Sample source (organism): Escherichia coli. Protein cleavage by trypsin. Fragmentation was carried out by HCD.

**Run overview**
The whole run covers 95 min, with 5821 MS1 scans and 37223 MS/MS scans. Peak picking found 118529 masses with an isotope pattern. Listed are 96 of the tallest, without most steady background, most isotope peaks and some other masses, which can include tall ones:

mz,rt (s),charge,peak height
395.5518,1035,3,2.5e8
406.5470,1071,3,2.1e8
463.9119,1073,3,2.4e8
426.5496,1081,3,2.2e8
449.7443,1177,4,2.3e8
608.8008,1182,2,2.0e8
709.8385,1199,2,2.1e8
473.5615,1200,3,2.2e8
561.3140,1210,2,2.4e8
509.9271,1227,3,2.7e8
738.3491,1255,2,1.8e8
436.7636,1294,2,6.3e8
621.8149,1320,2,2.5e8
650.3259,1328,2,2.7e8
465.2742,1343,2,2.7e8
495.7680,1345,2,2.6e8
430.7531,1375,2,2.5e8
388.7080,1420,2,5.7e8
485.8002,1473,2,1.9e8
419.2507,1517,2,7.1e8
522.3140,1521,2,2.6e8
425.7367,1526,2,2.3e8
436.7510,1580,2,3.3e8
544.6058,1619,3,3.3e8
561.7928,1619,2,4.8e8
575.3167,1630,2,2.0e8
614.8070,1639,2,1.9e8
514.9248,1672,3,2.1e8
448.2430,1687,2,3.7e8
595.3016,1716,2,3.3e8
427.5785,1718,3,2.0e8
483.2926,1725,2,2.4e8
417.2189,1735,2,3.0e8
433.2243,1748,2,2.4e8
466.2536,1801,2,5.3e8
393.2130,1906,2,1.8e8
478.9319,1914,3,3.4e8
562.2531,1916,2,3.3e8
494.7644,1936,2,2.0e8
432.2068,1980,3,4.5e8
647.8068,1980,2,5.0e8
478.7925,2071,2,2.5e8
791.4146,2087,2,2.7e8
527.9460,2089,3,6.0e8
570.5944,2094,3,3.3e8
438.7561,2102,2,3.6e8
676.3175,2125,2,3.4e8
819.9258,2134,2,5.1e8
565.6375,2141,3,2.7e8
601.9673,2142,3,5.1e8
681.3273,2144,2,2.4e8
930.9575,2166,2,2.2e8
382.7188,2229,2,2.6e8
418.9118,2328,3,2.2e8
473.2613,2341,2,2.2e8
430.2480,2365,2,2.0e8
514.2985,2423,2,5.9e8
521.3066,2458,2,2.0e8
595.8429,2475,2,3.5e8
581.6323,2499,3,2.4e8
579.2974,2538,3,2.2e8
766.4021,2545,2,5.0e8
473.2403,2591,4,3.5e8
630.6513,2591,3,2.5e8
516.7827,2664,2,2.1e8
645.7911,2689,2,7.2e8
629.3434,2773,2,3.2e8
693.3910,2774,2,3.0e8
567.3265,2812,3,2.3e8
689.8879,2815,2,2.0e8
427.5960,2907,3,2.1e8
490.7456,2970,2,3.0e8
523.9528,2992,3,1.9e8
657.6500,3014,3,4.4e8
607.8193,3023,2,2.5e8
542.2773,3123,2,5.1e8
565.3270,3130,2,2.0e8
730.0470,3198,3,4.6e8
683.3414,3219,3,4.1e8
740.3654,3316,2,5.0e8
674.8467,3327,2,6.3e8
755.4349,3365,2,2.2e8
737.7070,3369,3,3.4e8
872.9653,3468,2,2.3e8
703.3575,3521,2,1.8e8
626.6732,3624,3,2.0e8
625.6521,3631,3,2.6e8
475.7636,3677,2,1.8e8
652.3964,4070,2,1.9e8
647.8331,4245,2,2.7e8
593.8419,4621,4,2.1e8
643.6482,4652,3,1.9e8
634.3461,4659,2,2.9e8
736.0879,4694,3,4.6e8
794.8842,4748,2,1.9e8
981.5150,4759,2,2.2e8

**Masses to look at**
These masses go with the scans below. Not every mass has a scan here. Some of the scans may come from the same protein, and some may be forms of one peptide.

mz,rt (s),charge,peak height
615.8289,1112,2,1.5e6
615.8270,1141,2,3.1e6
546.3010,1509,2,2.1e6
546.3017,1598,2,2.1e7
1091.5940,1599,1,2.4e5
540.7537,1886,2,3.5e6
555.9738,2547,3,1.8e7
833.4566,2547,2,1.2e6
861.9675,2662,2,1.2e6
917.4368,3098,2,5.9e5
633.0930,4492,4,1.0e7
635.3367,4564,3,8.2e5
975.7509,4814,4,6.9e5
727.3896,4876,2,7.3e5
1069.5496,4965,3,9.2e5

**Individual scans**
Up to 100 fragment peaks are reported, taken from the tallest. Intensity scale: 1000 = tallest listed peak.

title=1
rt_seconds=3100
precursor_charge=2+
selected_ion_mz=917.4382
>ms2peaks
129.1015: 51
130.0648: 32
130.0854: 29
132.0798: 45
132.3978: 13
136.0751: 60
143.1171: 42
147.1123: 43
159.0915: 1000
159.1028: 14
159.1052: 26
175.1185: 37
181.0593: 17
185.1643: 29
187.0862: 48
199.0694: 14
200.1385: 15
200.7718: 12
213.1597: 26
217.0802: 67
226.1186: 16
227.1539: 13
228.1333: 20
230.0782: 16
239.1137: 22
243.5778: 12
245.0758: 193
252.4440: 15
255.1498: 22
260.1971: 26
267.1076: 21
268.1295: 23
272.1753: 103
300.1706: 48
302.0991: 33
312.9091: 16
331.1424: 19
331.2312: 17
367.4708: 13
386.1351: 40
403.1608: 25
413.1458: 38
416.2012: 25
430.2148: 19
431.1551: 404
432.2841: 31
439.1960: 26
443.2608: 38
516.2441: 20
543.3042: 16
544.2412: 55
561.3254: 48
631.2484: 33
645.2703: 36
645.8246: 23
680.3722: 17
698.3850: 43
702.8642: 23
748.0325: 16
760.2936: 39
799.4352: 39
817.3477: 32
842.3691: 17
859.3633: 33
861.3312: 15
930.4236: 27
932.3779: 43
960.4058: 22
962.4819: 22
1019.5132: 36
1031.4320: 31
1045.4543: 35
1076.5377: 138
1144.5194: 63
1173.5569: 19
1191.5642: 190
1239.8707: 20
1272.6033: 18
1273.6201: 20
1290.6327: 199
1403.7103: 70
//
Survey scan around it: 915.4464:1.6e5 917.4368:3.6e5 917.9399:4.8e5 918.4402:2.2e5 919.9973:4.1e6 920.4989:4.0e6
Likeliest peptide: DEWIVDGGYTHETALK
Certainty: 0.99
Source protein: Uncharacterized HTH-type transcriptional regulator YcjW (ycjW, P77615)
Assigned peaks:
- y1, 147.1123
- y2, 260.1971
- y3, 331.2312
- y4, 432.2841
- y5, 561.3254
- y6, 698.3850
- y7, 799.4352
- y8, 962.4819
- y9, 1019.5132
- y10, 1076.5377
- y11, 1191.5642
- y12, 1290.6327
- y12^2, 645.8246
- y13, 1403.7103
- b2, 245.0758
- b3, 431.1551
- b4, 544.2412
- y1-H2O, 129.1015
- y1-NH3, 130.0854
- y5-H2O, 543.3042
- y6-H2O, 680.3722
- y11-H2O, 1173.5569
- y12-H2O, 1272.6033
- y12-NH3, 1273.6201
- b3-H2O, 413.1458
- a2, 217.0802
- a3, 403.1608
- a4, 516.2441
- int(IV-CO), 185.1643
- int(IV), 213.1597
- int(DGG), 230.0782
- int(TH), 239.1137
- int(HE), 267.1076
- int(WI-CO), 272.1753
- int(WI), 300.1706
- int(HETA), 439.1960
- immonium Y, 136.0751
- immonium W, 159.0915

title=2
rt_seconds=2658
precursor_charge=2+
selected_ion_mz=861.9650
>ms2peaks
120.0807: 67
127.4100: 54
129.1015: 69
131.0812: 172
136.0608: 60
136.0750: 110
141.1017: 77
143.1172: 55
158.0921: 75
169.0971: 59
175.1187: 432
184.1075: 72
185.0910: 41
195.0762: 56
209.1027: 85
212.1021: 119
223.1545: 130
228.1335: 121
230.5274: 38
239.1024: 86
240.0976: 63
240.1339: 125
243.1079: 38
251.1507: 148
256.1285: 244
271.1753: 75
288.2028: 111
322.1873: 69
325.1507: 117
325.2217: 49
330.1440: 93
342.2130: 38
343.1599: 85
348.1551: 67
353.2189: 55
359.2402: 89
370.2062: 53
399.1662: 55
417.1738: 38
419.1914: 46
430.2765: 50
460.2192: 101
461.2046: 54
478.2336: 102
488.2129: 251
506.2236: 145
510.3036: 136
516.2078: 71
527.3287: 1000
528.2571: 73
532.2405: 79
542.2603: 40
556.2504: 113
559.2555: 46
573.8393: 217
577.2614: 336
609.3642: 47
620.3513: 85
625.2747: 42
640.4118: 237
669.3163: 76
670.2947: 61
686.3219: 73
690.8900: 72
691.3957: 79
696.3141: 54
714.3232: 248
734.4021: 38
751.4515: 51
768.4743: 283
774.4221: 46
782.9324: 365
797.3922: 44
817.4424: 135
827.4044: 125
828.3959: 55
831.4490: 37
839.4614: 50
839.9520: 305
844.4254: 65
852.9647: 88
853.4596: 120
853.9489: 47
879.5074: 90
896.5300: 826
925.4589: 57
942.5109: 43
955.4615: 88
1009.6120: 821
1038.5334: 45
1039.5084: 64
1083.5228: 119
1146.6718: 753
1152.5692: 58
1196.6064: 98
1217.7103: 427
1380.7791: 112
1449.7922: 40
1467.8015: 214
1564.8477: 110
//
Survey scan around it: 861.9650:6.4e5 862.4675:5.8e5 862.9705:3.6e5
Likeliest peptide: (+57.02)-TPSYAHLQQIPAAIR
Certainty: 0.80
Source protein: NADH-quinone oxidoreductase subunit C/D (nuoC, Q8XCW9), if the peptide is right
Assigned peaks:
- y1, 175.1187
- y2, 288.2028
- y3, 359.2402
- y4, 430.2765
- y5, 527.3287
- y6, 640.4118
- y7, 768.4743
- y8, 896.5300
- y9, 1009.6120
- y10, 1146.6718
- y10^2, 573.8393
- y11, 1217.7103
- y11^2, 609.3642
- y12, 1380.7791
- y12^2, 690.8900
- y13, 1467.8015
- y13^2, 734.4021
- y14, 1564.8477
- y14^2, 782.9324
- b2, 256.1285
- b3, 343.1599
- b4, 506.2236
- b5, 577.2614
- b6, 714.3232
- b7, 827.4044
- b8, 955.4615
- b8^2, 478.2336
- b9, 1083.5228
- b9^2, 542.2603
- b10, 1196.6064
- y1-NH3, 158.0921
- y2-NH3, 271.1753
- y3-NH3, 342.2130
- y5-NH3, 510.3036
- y7-NH3, 751.4515
- y8-NH3, 879.5074
- y13-H2O, 1449.7922
- y14-NH3^2, 774.4221
- b3-H2O, 325.1507
- b4-H2O, 488.2129
- b5-H2O, 559.2555
- b6-H2O, 696.3141
- a1, 131.0812
- a2, 228.1335
- a6, 686.3219
- precursor-H2O^2, 852.9647
- precursor-NH3^2, 853.4596
- int(PA-CO), 141.1017
- int(PA), 169.0971
- int(PS), 185.0910
- int(AH), 209.1027
- int(HL-CO), 223.1545
- int(PAA), 240.1339
- int(HL), 251.1507
- int(AHL), 322.1873
- int(PSY-H2O), 330.1440
- int(PSY), 348.1551
- int(IPAA), 353.2189
- int(LQQ), 370.2062
- int(PSYA), 419.1914
- int(PSYAH), 556.2504
- immonium Y, 136.0750
- y12^2 13C, 691.3957

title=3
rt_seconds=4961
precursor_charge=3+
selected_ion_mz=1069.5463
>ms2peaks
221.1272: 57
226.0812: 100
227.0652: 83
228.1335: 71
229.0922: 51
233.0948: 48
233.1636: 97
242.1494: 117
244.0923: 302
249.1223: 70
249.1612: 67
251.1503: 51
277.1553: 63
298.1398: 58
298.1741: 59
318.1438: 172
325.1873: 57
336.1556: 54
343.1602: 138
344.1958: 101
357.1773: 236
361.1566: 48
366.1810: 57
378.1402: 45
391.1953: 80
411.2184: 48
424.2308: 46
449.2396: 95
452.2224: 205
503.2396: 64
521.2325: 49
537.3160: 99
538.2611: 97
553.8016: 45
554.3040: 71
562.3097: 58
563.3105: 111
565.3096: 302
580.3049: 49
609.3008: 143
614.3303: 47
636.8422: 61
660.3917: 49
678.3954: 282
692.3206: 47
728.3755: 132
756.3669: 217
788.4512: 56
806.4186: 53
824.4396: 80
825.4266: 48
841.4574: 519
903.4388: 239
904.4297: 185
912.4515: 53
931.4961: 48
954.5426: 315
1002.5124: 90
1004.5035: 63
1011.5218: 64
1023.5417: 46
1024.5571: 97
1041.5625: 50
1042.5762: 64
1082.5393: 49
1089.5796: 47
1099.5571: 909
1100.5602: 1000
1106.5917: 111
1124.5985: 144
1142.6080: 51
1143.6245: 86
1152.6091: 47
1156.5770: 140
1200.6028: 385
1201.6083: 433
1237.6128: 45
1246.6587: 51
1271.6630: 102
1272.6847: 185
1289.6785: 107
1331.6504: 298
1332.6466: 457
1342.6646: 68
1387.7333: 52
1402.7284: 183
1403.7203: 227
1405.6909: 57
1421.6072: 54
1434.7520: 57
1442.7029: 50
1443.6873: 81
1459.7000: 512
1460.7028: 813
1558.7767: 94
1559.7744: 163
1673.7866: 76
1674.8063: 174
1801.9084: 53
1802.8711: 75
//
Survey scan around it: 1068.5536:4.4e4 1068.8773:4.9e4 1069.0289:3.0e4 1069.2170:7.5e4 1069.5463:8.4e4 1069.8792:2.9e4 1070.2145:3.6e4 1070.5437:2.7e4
Likeliest peptide: INSHLLYISTFIQDVGAMTPVFFAFTDR picked at isotope +3
Certainty: 0.90
Close rivals: INSHLLYISTFIQ(+0.98)DVGAMTPVFFAFTDR picked at isotope +2 (confidence 0.10)
Either deamidation, or the instrument picked a heavier isotope.
Source protein: NADH-quinone oxidoreductase subunit C/D (nuoC, Q8XCW9)
Assigned peaks (best match):
- y3, 391.1953
- y4, 538.2611
- y5, 609.3008
- y6, 756.3669
- y7, 903.4388
- y8, 1002.5124
- y9, 1099.5571
- y10, 1200.6028
- y11, 1331.6504
- y13, 1459.7000
- y14, 1558.7767
- y15, 1673.7866
- b2, 228.1335
- b4, 452.2224
- b5, 565.3096
- b6, 678.3954
- b7, 841.4574
- b8, 954.5426
- b9, 1041.5625
- b10, 1142.6080
- b11, 1289.6785
- y4-NH3, 521.2325
- y9-NH3, 1082.5393
- y13-NH3, 1442.7029
- b3-NH3, 298.1398
- b6-H2O, 660.3917
- b7-NH3, 824.4396
- b9-NH3, 1024.5571
- b10-H2O, 1124.5985
- b10-NH3^2, 563.3105
- b11-H2O, 1271.6630
- b11-NH3, 1272.6847
- b11-NH3^2, 636.8422
- a4, 424.2308
- a5, 537.3160
- int(TF-CO), 221.1272
- int(MT), 233.0948
- int(IQ), 242.1494
- int(QD), 244.0923
- int(TF), 249.1223
- int(LY-CO), 249.1612
- int(HL), 251.1503
- int(LY), 277.1553
- int(TPV), 298.1741
- int(STF-H2O), 318.1438
- int(STF), 336.1556
- int(QDV), 343.1602
- int(PVF), 344.1958
- int(IQD), 357.1773
- int(GAMT), 361.1566
- int(FFA), 366.1810
- int(ISTF), 449.2396
- y9 13C, 1100.5602
- y10 13C, 1201.6083
- y11 13C, 1332.6466
- y13 13C, 1460.7028
- y14 13C, 1559.7744

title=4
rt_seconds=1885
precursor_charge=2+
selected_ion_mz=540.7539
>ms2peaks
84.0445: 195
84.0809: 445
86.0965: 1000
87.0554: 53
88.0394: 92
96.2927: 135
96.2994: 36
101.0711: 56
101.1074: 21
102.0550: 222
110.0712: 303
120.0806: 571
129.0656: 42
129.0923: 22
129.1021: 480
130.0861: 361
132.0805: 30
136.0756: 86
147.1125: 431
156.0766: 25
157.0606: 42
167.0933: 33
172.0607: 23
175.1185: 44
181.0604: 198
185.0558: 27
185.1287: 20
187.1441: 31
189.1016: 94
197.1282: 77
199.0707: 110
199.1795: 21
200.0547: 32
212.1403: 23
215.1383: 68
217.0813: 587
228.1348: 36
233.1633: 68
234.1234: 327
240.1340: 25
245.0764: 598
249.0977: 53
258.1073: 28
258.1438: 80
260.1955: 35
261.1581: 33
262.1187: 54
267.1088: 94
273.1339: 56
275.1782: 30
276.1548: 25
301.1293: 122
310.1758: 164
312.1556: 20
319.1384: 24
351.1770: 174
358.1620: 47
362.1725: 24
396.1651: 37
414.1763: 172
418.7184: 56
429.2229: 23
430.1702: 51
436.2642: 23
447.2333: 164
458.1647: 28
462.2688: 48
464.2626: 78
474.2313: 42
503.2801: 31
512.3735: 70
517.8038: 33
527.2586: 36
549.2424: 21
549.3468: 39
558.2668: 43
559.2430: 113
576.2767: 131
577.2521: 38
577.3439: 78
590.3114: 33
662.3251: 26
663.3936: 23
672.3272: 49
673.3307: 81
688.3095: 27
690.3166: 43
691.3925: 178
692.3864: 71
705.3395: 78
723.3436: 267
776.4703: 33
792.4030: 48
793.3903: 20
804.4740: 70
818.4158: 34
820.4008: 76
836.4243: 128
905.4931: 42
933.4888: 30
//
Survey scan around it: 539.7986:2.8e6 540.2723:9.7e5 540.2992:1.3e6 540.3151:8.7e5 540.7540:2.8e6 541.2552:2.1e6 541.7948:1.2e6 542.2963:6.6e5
Likeliest peptide: DELFEHYK
Certainty: 0.99
Source protein: DNA polymerase I (polA, P00582)
Assigned peaks:
- y1, 147.1125
- y2, 310.1758
- y3, 447.2333
- y4, 576.2767
- y5, 723.3436
- y5^2, 362.1725
- y6, 836.4243
- y6^2, 418.7184
- b2, 245.0764
- b3, 358.1620
- y1-H2O, 129.1021
- y1-NH3, 130.0861
- y3-H2O, 429.2229
- y4-H2O, 558.2668
- y5-H2O, 705.3395
- y6-H2O, 818.4158
- y7-H2O^2, 474.2313
- a1, 88.0394
- a2, 217.0813
- int(LF-CO), 233.1633
- int(EH-H2O), 249.0977
- int(LF), 261.1581
- int(EH), 267.1088
- int(HY-CO), 273.1339
- int(HY), 301.1293
- int(FEH-H2O), 396.1651
- int(FEH), 414.1763
- int(EHY), 430.1702
- int(LFEH), 527.2586
- immonium E-H2O, 84.0445
- immonium K-NH3, 84.0809
- immonium L/I, 86.0965
- immonium K, 101.1074
- immonium E, 102.0550
- immonium H, 110.0712
- immonium F, 120.0806
- immonium Y, 136.0756

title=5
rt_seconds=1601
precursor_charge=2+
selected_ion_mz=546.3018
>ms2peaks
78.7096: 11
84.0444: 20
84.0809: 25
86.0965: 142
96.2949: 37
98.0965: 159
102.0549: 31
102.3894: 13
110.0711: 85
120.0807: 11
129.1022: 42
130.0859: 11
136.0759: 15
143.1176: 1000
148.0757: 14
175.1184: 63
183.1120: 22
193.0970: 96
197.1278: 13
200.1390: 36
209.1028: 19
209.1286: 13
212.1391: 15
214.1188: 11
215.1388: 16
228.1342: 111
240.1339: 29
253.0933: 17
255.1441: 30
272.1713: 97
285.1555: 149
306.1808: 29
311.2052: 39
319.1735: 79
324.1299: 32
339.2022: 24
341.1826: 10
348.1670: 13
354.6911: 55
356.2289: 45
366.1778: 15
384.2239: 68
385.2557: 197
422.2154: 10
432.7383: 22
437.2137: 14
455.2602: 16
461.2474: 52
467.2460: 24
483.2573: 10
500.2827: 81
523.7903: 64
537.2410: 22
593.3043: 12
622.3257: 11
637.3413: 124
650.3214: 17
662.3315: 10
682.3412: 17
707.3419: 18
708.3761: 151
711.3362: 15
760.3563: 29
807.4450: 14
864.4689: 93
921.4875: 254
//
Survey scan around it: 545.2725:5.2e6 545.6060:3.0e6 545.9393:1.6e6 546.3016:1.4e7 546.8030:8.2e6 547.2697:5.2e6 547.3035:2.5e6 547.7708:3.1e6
Likeliest peptide: (+57.02)-IGGVAHDLPR
Certainty: 0.90
Source protein: NADH-quinone oxidoreductase subunit C/D (nuoC, Q8XCW9)
Assigned peaks:
- y1, 175.1184
- y2, 272.1713
- y3, 385.2557
- y4, 500.2827
- y5, 637.3413
- y5^2, 319.1735
- y6, 708.3761
- y6^2, 354.6911
- y7, 807.4450
- y8, 864.4689
- y8^2, 432.7383
- y9, 921.4875
- y9^2, 461.2474
- b2, 228.1342
- b3, 285.1555
- b4, 384.2239
- b5, 455.2602
- b7, 707.3419
- y2-NH3, 255.1441
- y4-NH3, 483.2573
- a1, 143.1176
- a2, 200.1390
- a4, 356.2289
- int(AH), 209.1028
- int(GGV), 214.1188
- int(HD), 253.0933
- int(AHD), 324.1299
- int(HDL), 366.1778
- int(AHDL), 437.2137
- immonium L/I, 86.0965
- immonium H, 110.0711

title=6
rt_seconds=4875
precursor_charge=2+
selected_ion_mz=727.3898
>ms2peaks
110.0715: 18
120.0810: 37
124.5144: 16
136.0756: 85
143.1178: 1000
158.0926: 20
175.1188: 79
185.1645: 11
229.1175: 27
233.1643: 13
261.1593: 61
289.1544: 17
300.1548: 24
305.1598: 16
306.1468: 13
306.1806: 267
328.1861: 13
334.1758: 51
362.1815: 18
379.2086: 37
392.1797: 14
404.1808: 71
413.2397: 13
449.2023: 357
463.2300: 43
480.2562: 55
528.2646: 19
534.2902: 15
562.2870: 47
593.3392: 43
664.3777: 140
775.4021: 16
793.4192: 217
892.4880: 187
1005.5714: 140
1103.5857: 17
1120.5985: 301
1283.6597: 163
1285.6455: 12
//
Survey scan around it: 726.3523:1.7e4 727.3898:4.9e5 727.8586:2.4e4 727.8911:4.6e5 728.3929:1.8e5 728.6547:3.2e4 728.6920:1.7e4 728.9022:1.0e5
Likeliest peptide: (+57.02)-IYDLVEAITGFR
Certainty: 0.85
Source protein: NADH-quinone oxidoreductase subunit C/D (nuoC, Q8XCW9)
Assigned peaks:
- y1, 175.1188
- y3, 379.2086
- y4, 480.2562
- y5, 593.3392
- y6, 664.3777
- y7, 793.4192
- y8, 892.4880
- y9, 1005.5714
- y10, 1120.5985
- y11, 1283.6597
- b2, 334.1758
- b3, 449.2023
- b4, 562.2870
- y1-NH3, 158.0926
- y2-NH3, 305.1598
- y3-NH3, 362.1815
- y4-NH3, 463.2300
- y7-H2O, 775.4021
- a1, 143.1178
- a2, 306.1806
- a4, 534.2902
- int(DL), 229.1175
- int(VEA), 300.1548
- int(TGF), 306.1468
- int(DLV), 328.1861
- int(YDL), 392.1797
- int(LVEA), 413.2397
- immonium F, 120.0810
- immonium Y, 136.0756

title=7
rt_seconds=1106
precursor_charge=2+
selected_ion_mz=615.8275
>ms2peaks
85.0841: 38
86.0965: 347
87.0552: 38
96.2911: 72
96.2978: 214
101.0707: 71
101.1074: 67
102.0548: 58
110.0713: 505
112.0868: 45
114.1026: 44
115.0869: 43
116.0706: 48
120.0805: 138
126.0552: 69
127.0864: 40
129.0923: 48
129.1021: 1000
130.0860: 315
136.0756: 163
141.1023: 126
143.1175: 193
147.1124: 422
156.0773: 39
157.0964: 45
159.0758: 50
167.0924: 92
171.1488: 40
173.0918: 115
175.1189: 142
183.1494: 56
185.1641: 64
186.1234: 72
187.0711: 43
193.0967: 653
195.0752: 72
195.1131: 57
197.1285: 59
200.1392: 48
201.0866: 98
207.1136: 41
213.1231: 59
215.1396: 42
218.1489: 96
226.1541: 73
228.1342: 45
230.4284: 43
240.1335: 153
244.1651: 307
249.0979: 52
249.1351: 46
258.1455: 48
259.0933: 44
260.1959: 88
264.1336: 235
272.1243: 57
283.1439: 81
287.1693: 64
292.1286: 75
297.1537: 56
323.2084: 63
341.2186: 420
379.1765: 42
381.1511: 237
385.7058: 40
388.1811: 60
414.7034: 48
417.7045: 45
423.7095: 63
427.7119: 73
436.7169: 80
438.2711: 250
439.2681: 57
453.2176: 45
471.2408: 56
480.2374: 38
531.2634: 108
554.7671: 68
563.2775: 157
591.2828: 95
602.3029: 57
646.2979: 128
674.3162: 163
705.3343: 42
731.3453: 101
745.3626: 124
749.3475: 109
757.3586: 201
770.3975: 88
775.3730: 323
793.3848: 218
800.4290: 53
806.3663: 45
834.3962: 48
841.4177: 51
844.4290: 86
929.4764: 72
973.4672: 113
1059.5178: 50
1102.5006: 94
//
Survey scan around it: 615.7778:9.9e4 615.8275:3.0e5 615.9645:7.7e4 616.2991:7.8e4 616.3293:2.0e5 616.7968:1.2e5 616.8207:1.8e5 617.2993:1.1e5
Likeliest peptide: ADH(+57.02)PLTTPPPK
Certainty: 0.50
Close rivals: (+57.02)-ADHPLTTPPPK (confidence 0.25)
The peaks do not settle the modification site.
Source protein: NADH-quinone oxidoreductase subunit C/D (nuoC, Q8XCW9), if the peptide is right
Assigned peaks (best match):
- y1, 147.1124
- y2, 244.1651
- y3, 341.2186
- y4, 438.2711
- b2, 187.0711
- b3, 381.1511
- b5, 591.2828
- b7, 793.3848
- y1-H2O, 129.1021
- y1-NH3, 130.0860
- y2-H2O, 226.1541
- y3-H2O, 323.2084
- b7-H2O, 775.3730
- b8-H2O^2, 436.7169
- a2, 159.0758
- immonium L/I, 86.0965
- immonium K, 101.1074
- immonium H, 110.0713

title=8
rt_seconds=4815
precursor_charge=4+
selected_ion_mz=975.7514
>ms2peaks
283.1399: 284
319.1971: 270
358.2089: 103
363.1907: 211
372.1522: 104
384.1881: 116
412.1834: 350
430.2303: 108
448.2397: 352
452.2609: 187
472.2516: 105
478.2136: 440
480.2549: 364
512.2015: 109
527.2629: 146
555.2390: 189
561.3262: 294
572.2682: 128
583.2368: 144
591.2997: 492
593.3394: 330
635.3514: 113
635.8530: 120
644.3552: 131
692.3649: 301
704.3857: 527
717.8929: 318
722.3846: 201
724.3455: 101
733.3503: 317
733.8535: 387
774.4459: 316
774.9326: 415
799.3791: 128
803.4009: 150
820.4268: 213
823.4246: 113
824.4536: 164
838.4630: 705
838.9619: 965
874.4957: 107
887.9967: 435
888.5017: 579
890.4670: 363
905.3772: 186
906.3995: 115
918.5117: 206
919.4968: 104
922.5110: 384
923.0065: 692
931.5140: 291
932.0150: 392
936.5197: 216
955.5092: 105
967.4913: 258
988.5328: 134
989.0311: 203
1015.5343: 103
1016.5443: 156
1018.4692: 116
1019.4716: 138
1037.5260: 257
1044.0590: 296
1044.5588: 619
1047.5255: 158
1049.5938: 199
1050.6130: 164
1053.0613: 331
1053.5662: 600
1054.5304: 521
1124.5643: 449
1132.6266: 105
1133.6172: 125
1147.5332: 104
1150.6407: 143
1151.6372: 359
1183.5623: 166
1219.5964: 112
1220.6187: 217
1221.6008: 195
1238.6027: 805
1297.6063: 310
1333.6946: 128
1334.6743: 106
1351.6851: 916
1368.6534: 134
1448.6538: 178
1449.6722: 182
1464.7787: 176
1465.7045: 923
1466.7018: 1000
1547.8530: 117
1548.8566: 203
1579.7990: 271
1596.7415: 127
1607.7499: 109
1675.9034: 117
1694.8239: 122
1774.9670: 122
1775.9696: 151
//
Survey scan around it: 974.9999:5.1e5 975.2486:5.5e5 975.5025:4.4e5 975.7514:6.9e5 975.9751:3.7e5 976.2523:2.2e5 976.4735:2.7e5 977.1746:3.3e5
Likeliest peptide: TLQHIETLITHFLQVSWGPVMPANESFQMIEATK picked at isotope +3
Certainty: 0.99
Source protein: NADH-quinone oxidoreductase subunit C/D (nuoC, Q8XCW9)
Assigned peaks:
- y3, 319.1971
- y4, 448.2397
- y5, 561.3262
- y6, 692.3649
- y7, 820.4268
- y8, 967.4913
- y9, 1054.5304
- y10, 1183.5623
- y11, 1297.6063
- y12, 1368.6534
- y13, 1465.7045
- y13^2, 733.3503
- y14, 1596.7415
- y18^2, 1018.4692
- b4, 480.2549
- b5, 593.3394
- b6, 722.3846
- b7, 823.4246
- b8, 936.5197
- b9, 1049.5938
- b10, 1150.6407
- b11^2, 644.3552
- b12^2, 717.8929
- b13, 1547.8530
- b13^2, 774.4459
- b14, 1675.9034
- b14^2, 838.4630
- b15, 1774.9670
- b15^2, 887.9967
- b16^2, 931.5140
- b18^2, 1053.0613
- y4-H2O, 430.2303
- y7-NH3, 803.4009
- y13-NH3, 1448.6538
- y13-H2O^2, 724.3455
- y28-NH3^2, 1579.7990
- b6-H2O, 704.3857
- b8-H2O, 918.5117
- b8-NH3, 919.4968
- b10-H2O, 1132.6266
- b10-NH3, 1133.6172
- b11-H2O^2, 635.3514
- b11-NH3^2, 635.8530
- b16-H2O^2, 922.5110
- b16-NH3^2, 923.0065
- b17-H2O^2, 1015.5343
- b18-H2O^2, 1044.0590
- b18-NH3^2, 1044.5588
- a4, 452.2609
- int(PAN), 283.1399
- int(PANE), 412.1834
- y13^2 13C, 733.8535
- b14^2 13C, 838.9619
- b15^2 13C, 888.5017
- b16^2 13C, 932.0150
- b18^2 13C, 1053.5662
- b10 13C, 1151.6372
- y13 13C, 1466.7018
- b13 13C, 1548.8566
- b15 13C, 1775.9696

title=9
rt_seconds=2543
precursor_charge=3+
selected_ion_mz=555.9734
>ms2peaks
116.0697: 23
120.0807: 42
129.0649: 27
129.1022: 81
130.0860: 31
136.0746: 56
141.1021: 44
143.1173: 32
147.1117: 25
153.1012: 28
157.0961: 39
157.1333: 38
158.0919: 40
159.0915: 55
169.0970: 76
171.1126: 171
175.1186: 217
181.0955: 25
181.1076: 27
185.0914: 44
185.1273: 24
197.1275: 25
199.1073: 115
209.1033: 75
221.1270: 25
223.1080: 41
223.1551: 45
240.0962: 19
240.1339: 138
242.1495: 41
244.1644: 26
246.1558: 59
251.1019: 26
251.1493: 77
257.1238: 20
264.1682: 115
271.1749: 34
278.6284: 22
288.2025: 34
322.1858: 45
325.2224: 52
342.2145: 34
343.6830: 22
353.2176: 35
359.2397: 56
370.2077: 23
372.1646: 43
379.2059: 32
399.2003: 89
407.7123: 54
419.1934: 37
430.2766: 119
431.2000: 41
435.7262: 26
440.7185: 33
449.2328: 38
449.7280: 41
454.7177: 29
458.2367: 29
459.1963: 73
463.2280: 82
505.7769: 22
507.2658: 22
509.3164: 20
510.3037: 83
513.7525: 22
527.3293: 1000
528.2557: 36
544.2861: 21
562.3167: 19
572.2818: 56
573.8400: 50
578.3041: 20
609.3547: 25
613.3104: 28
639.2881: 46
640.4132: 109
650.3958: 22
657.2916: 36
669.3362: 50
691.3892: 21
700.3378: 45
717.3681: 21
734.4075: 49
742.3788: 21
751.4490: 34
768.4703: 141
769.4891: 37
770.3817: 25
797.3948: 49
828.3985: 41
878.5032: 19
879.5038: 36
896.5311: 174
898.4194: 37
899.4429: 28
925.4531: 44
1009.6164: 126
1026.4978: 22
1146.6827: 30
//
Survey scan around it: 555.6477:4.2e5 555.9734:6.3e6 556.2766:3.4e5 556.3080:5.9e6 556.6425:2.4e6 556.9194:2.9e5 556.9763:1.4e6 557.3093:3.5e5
Likeliest peptide: TPSYAHLQQIPAAIR
Certainty: 0.99
Source protein: NADH-quinone oxidoreductase subunit C/D (nuoC, Q8XCW9)
Assigned peaks:
- y1, 175.1186
- y2, 288.2025
- y3, 359.2397
- y4, 430.2766
- y5, 527.3293
- y5^2, 264.1682
- y6, 640.4132
- y7, 768.4703
- y8, 896.5311
- y9, 1009.6164
- y10, 1146.6827
- y10^2, 573.8400
- y11^2, 609.3547
- y13^2, 734.4075
- b2, 199.1073
- b6, 657.2916
- b7, 770.3817
- b8^2, 449.7280
- b9, 1026.4978
- b9^2, 513.7525
- y1-NH3, 158.0919
- y2-NH3, 271.1749
- y3-NH3, 342.2145
- y5-NH3, 510.3037
- y7-NH3, 751.4490
- y8-NH3, 879.5038
- b2-H2O, 181.0955
- b6-H2O, 639.2881
- b8-H2O^2, 440.7185
- a2, 171.1126
- int(PA-CO), 141.1021
- int(PS-CO), 157.0961
- int(AI-CO), 157.1333
- int(PA), 169.0970
- int(AH-CO), 181.1076
- int(PS), 185.0914
- int(AI), 185.1273
- int(AH), 209.1033
- int(SY-CO), 223.1080
- int(HL-CO), 223.1551
- int(PAA), 240.1339
- int(LQ), 242.1495
- int(SY), 251.1019
- int(HL), 251.1493
- int(QQ), 257.1238
- int(AHL), 322.1858
- int(IPAA), 353.2176
- int(LQQ), 370.2077
- int(YAH), 372.1646
- int(HLQ), 379.2059
- int(PSYA), 419.1934
- int(SYAH), 459.1963
- int(HLQQ), 507.2658
- int(PSYAHL), 669.3362
- immonium Y, 136.0746

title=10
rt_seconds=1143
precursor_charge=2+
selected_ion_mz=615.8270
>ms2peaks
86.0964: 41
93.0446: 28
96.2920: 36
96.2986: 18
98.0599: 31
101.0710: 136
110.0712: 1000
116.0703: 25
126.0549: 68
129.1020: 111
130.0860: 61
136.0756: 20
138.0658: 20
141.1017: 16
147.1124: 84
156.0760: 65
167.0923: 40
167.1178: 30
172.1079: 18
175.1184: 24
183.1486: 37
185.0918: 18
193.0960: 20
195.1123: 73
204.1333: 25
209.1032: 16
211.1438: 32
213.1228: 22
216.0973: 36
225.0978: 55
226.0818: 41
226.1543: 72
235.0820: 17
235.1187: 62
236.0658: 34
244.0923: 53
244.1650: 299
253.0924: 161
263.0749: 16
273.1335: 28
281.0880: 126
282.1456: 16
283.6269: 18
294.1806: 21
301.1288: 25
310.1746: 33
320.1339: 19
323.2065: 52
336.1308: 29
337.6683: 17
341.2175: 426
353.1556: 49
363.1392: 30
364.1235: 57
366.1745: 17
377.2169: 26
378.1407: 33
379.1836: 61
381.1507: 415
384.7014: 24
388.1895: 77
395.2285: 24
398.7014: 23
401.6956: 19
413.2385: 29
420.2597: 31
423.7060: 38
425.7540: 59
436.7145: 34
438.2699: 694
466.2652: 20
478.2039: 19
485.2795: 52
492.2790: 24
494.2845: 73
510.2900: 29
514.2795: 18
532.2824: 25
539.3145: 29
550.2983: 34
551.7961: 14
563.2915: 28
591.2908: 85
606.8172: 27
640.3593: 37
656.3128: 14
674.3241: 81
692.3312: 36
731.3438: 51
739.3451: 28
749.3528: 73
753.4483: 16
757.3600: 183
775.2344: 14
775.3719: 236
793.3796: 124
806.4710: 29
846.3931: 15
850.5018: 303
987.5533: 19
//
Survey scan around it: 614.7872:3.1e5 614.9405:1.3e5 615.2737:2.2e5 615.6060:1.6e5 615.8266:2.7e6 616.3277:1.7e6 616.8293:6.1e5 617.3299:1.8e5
Likeliest peptide: (+57.02)-ADHPLTTPPPK
Certainty: 0.80
Source protein: NADH-quinone oxidoreductase subunit C/D (nuoC, Q8XCW9), if the peptide is right
Assigned peaks:
- y1, 147.1124
- y2, 244.1650
- y3, 341.2175
- y4, 438.2699
- y5, 539.3145
- y6, 640.3593
- y7, 753.4483
- y8, 850.5018
- y8^2, 425.7540
- y9, 987.5533
- y9^2, 494.2845
- y10^2, 551.7961
- b2, 244.0923
- b3, 381.1507
- b4, 478.2039
- b5, 591.2908
- b6, 692.3312
- b7, 793.3796
- y1-H2O, 129.1020
- y1-NH3, 130.0860
- y2-H2O, 226.1543
- y3-H2O, 323.2065
- y4-H2O, 420.2597
- y9-H2O^2, 485.2795
- b2-H2O, 226.0818
- b3-H2O, 363.1392
- b6-H2O, 674.3241
- b6-H2O^2, 337.6683
- b7-H2O, 775.3719
- b7-H2O^2, 388.1895
- b8-H2O^2, 436.7145
- a1, 101.0710
- a2, 216.0973
- a3, 353.1556
- a5, 563.2915
- precursor-H2O^2, 606.8172
- int(PP-CO), 167.1178
- int(PL-CO), 183.1486
- int(PP), 195.1123
- int(PL), 211.1438
- int(DH-CO), 225.0978
- int(HP), 235.1187
- int(DH), 253.0924
- int(PLTT), 413.2385
- int(PLTTP), 510.2900
- immonium L/I, 86.0964
- immonium H, 110.0712

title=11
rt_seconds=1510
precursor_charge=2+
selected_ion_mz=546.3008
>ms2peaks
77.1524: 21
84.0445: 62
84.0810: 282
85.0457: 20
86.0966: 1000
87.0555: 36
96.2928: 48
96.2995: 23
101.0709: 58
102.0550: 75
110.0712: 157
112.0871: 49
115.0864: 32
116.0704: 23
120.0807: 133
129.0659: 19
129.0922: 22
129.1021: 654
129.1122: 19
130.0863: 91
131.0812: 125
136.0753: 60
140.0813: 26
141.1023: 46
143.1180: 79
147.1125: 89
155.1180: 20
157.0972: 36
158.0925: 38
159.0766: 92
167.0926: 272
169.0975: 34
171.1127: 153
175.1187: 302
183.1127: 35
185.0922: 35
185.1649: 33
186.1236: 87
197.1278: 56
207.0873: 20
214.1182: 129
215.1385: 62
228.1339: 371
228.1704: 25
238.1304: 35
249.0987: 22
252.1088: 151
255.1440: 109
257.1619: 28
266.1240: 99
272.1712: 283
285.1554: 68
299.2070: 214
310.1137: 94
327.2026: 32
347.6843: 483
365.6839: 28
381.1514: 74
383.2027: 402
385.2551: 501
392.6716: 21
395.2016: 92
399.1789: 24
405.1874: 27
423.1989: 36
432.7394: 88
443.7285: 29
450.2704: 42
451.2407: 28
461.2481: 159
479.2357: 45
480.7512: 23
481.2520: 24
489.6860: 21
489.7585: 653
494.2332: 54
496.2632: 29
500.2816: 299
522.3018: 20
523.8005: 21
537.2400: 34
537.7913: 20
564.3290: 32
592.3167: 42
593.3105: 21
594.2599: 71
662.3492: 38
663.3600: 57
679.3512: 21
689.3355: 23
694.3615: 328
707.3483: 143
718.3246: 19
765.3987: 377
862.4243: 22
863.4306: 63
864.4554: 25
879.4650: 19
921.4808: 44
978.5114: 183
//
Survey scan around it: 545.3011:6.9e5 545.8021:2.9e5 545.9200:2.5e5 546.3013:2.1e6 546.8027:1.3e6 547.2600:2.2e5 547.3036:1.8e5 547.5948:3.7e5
The same precursor as scan 5, but 2 min earlier. A modification may sit on another residue here, which would move the fragments between the two sites. Shared peaks include that scan's b7, y1, y2, y3 and y4.
Likeliest peptide: IGGVAH(+57.02)DLPR
Certainty: 0.90
Source protein: NADH-quinone oxidoreductase subunit C/D (nuoC, Q8XCW9)
Assigned peaks:
- y1, 175.1187
- y2, 272.1712
- y3, 385.2551
- y4, 500.2816
- y5, 694.3615
- y5^2, 347.6843
- y6, 765.3987
- y6^2, 383.2027
- y7^2, 432.7394
- y8, 921.4808
- y8^2, 461.2481
- y9, 978.5114
- y9^2, 489.7585
- b2, 171.1127
- b3, 228.1339
- b4, 327.2026
- b6, 592.3167
- b7, 707.3483
- y1-NH3, 158.0925
- y2-NH3, 255.1440
- y9-H2O^2, 480.7512
- b7-H2O, 689.3355
- a2, 143.1180
- a4, 299.2070
- a7, 679.3512
- precursor-NH3^2, 537.7913
- int(GV-CO), 129.1021
- int(GV), 157.0972
- int(GGV), 214.1182
- int(AH(+57.02)-CO), 238.1304
- int(AH(+57.02)), 266.1240
- int(GGVA), 285.1554
- int(H(+57.02)D), 310.1137
- int(AH(+57.02)D), 381.1514
- int(H(+57.02)DL), 423.1989
- int(AH(+57.02)DL), 494.2332
- immonium L/I, 86.0966
- immonium H, 110.0712
- immonium R-NH3, 112.0871
- immonium R, 129.1122
- y9-H2O^2 13C, 481.2520

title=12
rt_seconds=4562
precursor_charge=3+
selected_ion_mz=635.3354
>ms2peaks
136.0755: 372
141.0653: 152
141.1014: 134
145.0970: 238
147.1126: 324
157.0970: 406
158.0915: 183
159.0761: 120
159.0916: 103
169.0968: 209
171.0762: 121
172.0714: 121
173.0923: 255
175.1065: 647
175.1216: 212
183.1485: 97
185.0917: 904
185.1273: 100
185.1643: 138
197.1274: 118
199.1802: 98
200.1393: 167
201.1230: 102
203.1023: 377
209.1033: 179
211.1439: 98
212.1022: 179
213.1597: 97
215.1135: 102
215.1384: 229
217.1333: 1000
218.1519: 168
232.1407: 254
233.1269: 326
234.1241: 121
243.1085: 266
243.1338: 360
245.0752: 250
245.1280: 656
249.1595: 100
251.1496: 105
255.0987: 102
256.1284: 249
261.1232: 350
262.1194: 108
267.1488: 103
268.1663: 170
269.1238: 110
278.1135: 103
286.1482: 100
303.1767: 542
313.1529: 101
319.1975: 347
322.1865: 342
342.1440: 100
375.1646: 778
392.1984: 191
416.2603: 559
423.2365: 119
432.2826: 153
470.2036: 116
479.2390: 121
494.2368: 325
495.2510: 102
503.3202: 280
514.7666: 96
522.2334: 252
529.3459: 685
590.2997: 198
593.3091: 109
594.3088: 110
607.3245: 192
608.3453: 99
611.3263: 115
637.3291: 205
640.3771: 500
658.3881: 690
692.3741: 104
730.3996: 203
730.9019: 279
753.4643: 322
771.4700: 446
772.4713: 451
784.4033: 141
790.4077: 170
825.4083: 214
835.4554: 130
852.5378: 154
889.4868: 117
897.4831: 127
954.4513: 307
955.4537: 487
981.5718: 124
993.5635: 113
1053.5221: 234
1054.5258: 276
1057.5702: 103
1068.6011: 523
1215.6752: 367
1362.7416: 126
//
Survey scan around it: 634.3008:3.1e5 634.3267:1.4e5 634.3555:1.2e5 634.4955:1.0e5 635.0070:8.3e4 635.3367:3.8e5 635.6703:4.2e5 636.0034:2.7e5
Likeliest peptide: TTAGNPFFSEVLHAITAK
Certainty: 0.99
Source protein: Uncharacterized HTH-type transcriptional regulator YcjW (ycjW, P77615)
Assigned peaks:
- y1, 147.1126
- y2, 218.1519
- y3, 319.1975
- y4, 432.2826
- y5, 503.3202
- y6, 640.3771
- y7, 753.4643
- y8, 852.5378
- y9, 981.5718
- y10, 1068.6011
- y11, 1215.6752
- y11^2, 608.3453
- y12, 1362.7416
- y13^2, 730.3996
- b2, 203.1023
- y2-H2O, 200.1393
- y2-NH3, 201.1230
- b2-H2O, 185.0917
- b3-H2O, 256.1284
- b4-H2O, 313.1529
- b15-H2O^2, 784.4033
- a2, 175.1065
- int(AGN), 243.1085
- int(GNP), 269.1238
- int(LHA), 322.1865
- int(PFF), 392.1984
- int(HAIT), 423.2365
- y13^2 13C, 730.9019

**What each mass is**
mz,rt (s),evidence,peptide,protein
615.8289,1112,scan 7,ADH(+57.02)PLTTPPPK (uncertain),"nuoC, if the peptide is right"
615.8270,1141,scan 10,(+57.02)-ADHPLTTPPPK (uncertain),"nuoC, if the peptide is right"
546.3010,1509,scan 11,IGGVAH(+57.02)DLPR,nuoC
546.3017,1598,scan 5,(+57.02)-IGGVAHDLPR,nuoC
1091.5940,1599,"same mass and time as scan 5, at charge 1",(+57.02)-IGGVAHDLPR,nuoC
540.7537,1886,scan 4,DELFEHYK,polA
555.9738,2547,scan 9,TPSYAHLQQIPAAIR,nuoC
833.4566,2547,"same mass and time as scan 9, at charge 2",TPSYAHLQQIPAAIR,nuoC
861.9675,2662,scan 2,(+57.02)-TPSYAHLQQIPAAIR (uncertain),"nuoC, if the peptide is right"
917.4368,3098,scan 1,DEWIVDGGYTHETALK,ycjW
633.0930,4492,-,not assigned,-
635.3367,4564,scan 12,TTAGNPFFSEVLHAITAK,ycjW
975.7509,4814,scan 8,TLQHIETLITHFLQVSWGPVMPANESFQMIEATK picked at isotope +3,nuoC
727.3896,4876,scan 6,(+57.02)-IYDLVEAITGFR,nuoC
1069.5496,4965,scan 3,INSHLLYISTFIQDVGAMTPVFFAFTDR picked at isotope +3,nuoC

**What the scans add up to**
- Scans 1 and 12: 2 peptides of Uncharacterized HTH-type transcriptional regulator YcjW (ycjW, P77615). These scans cover residues 73-90 and 218-233 of its 332 residues.
- Scans 3, 5, 6, 8, 9 and 11: 5 peptides of NADH-quinone oxidoreductase subunit C/D (nuoC, Q8XCW9). These scans cover residues 316-343, 346-357, 365-374, 508-541 and 563-577 of its 600 residues. Scans 2, 7 and 10 may belong here too.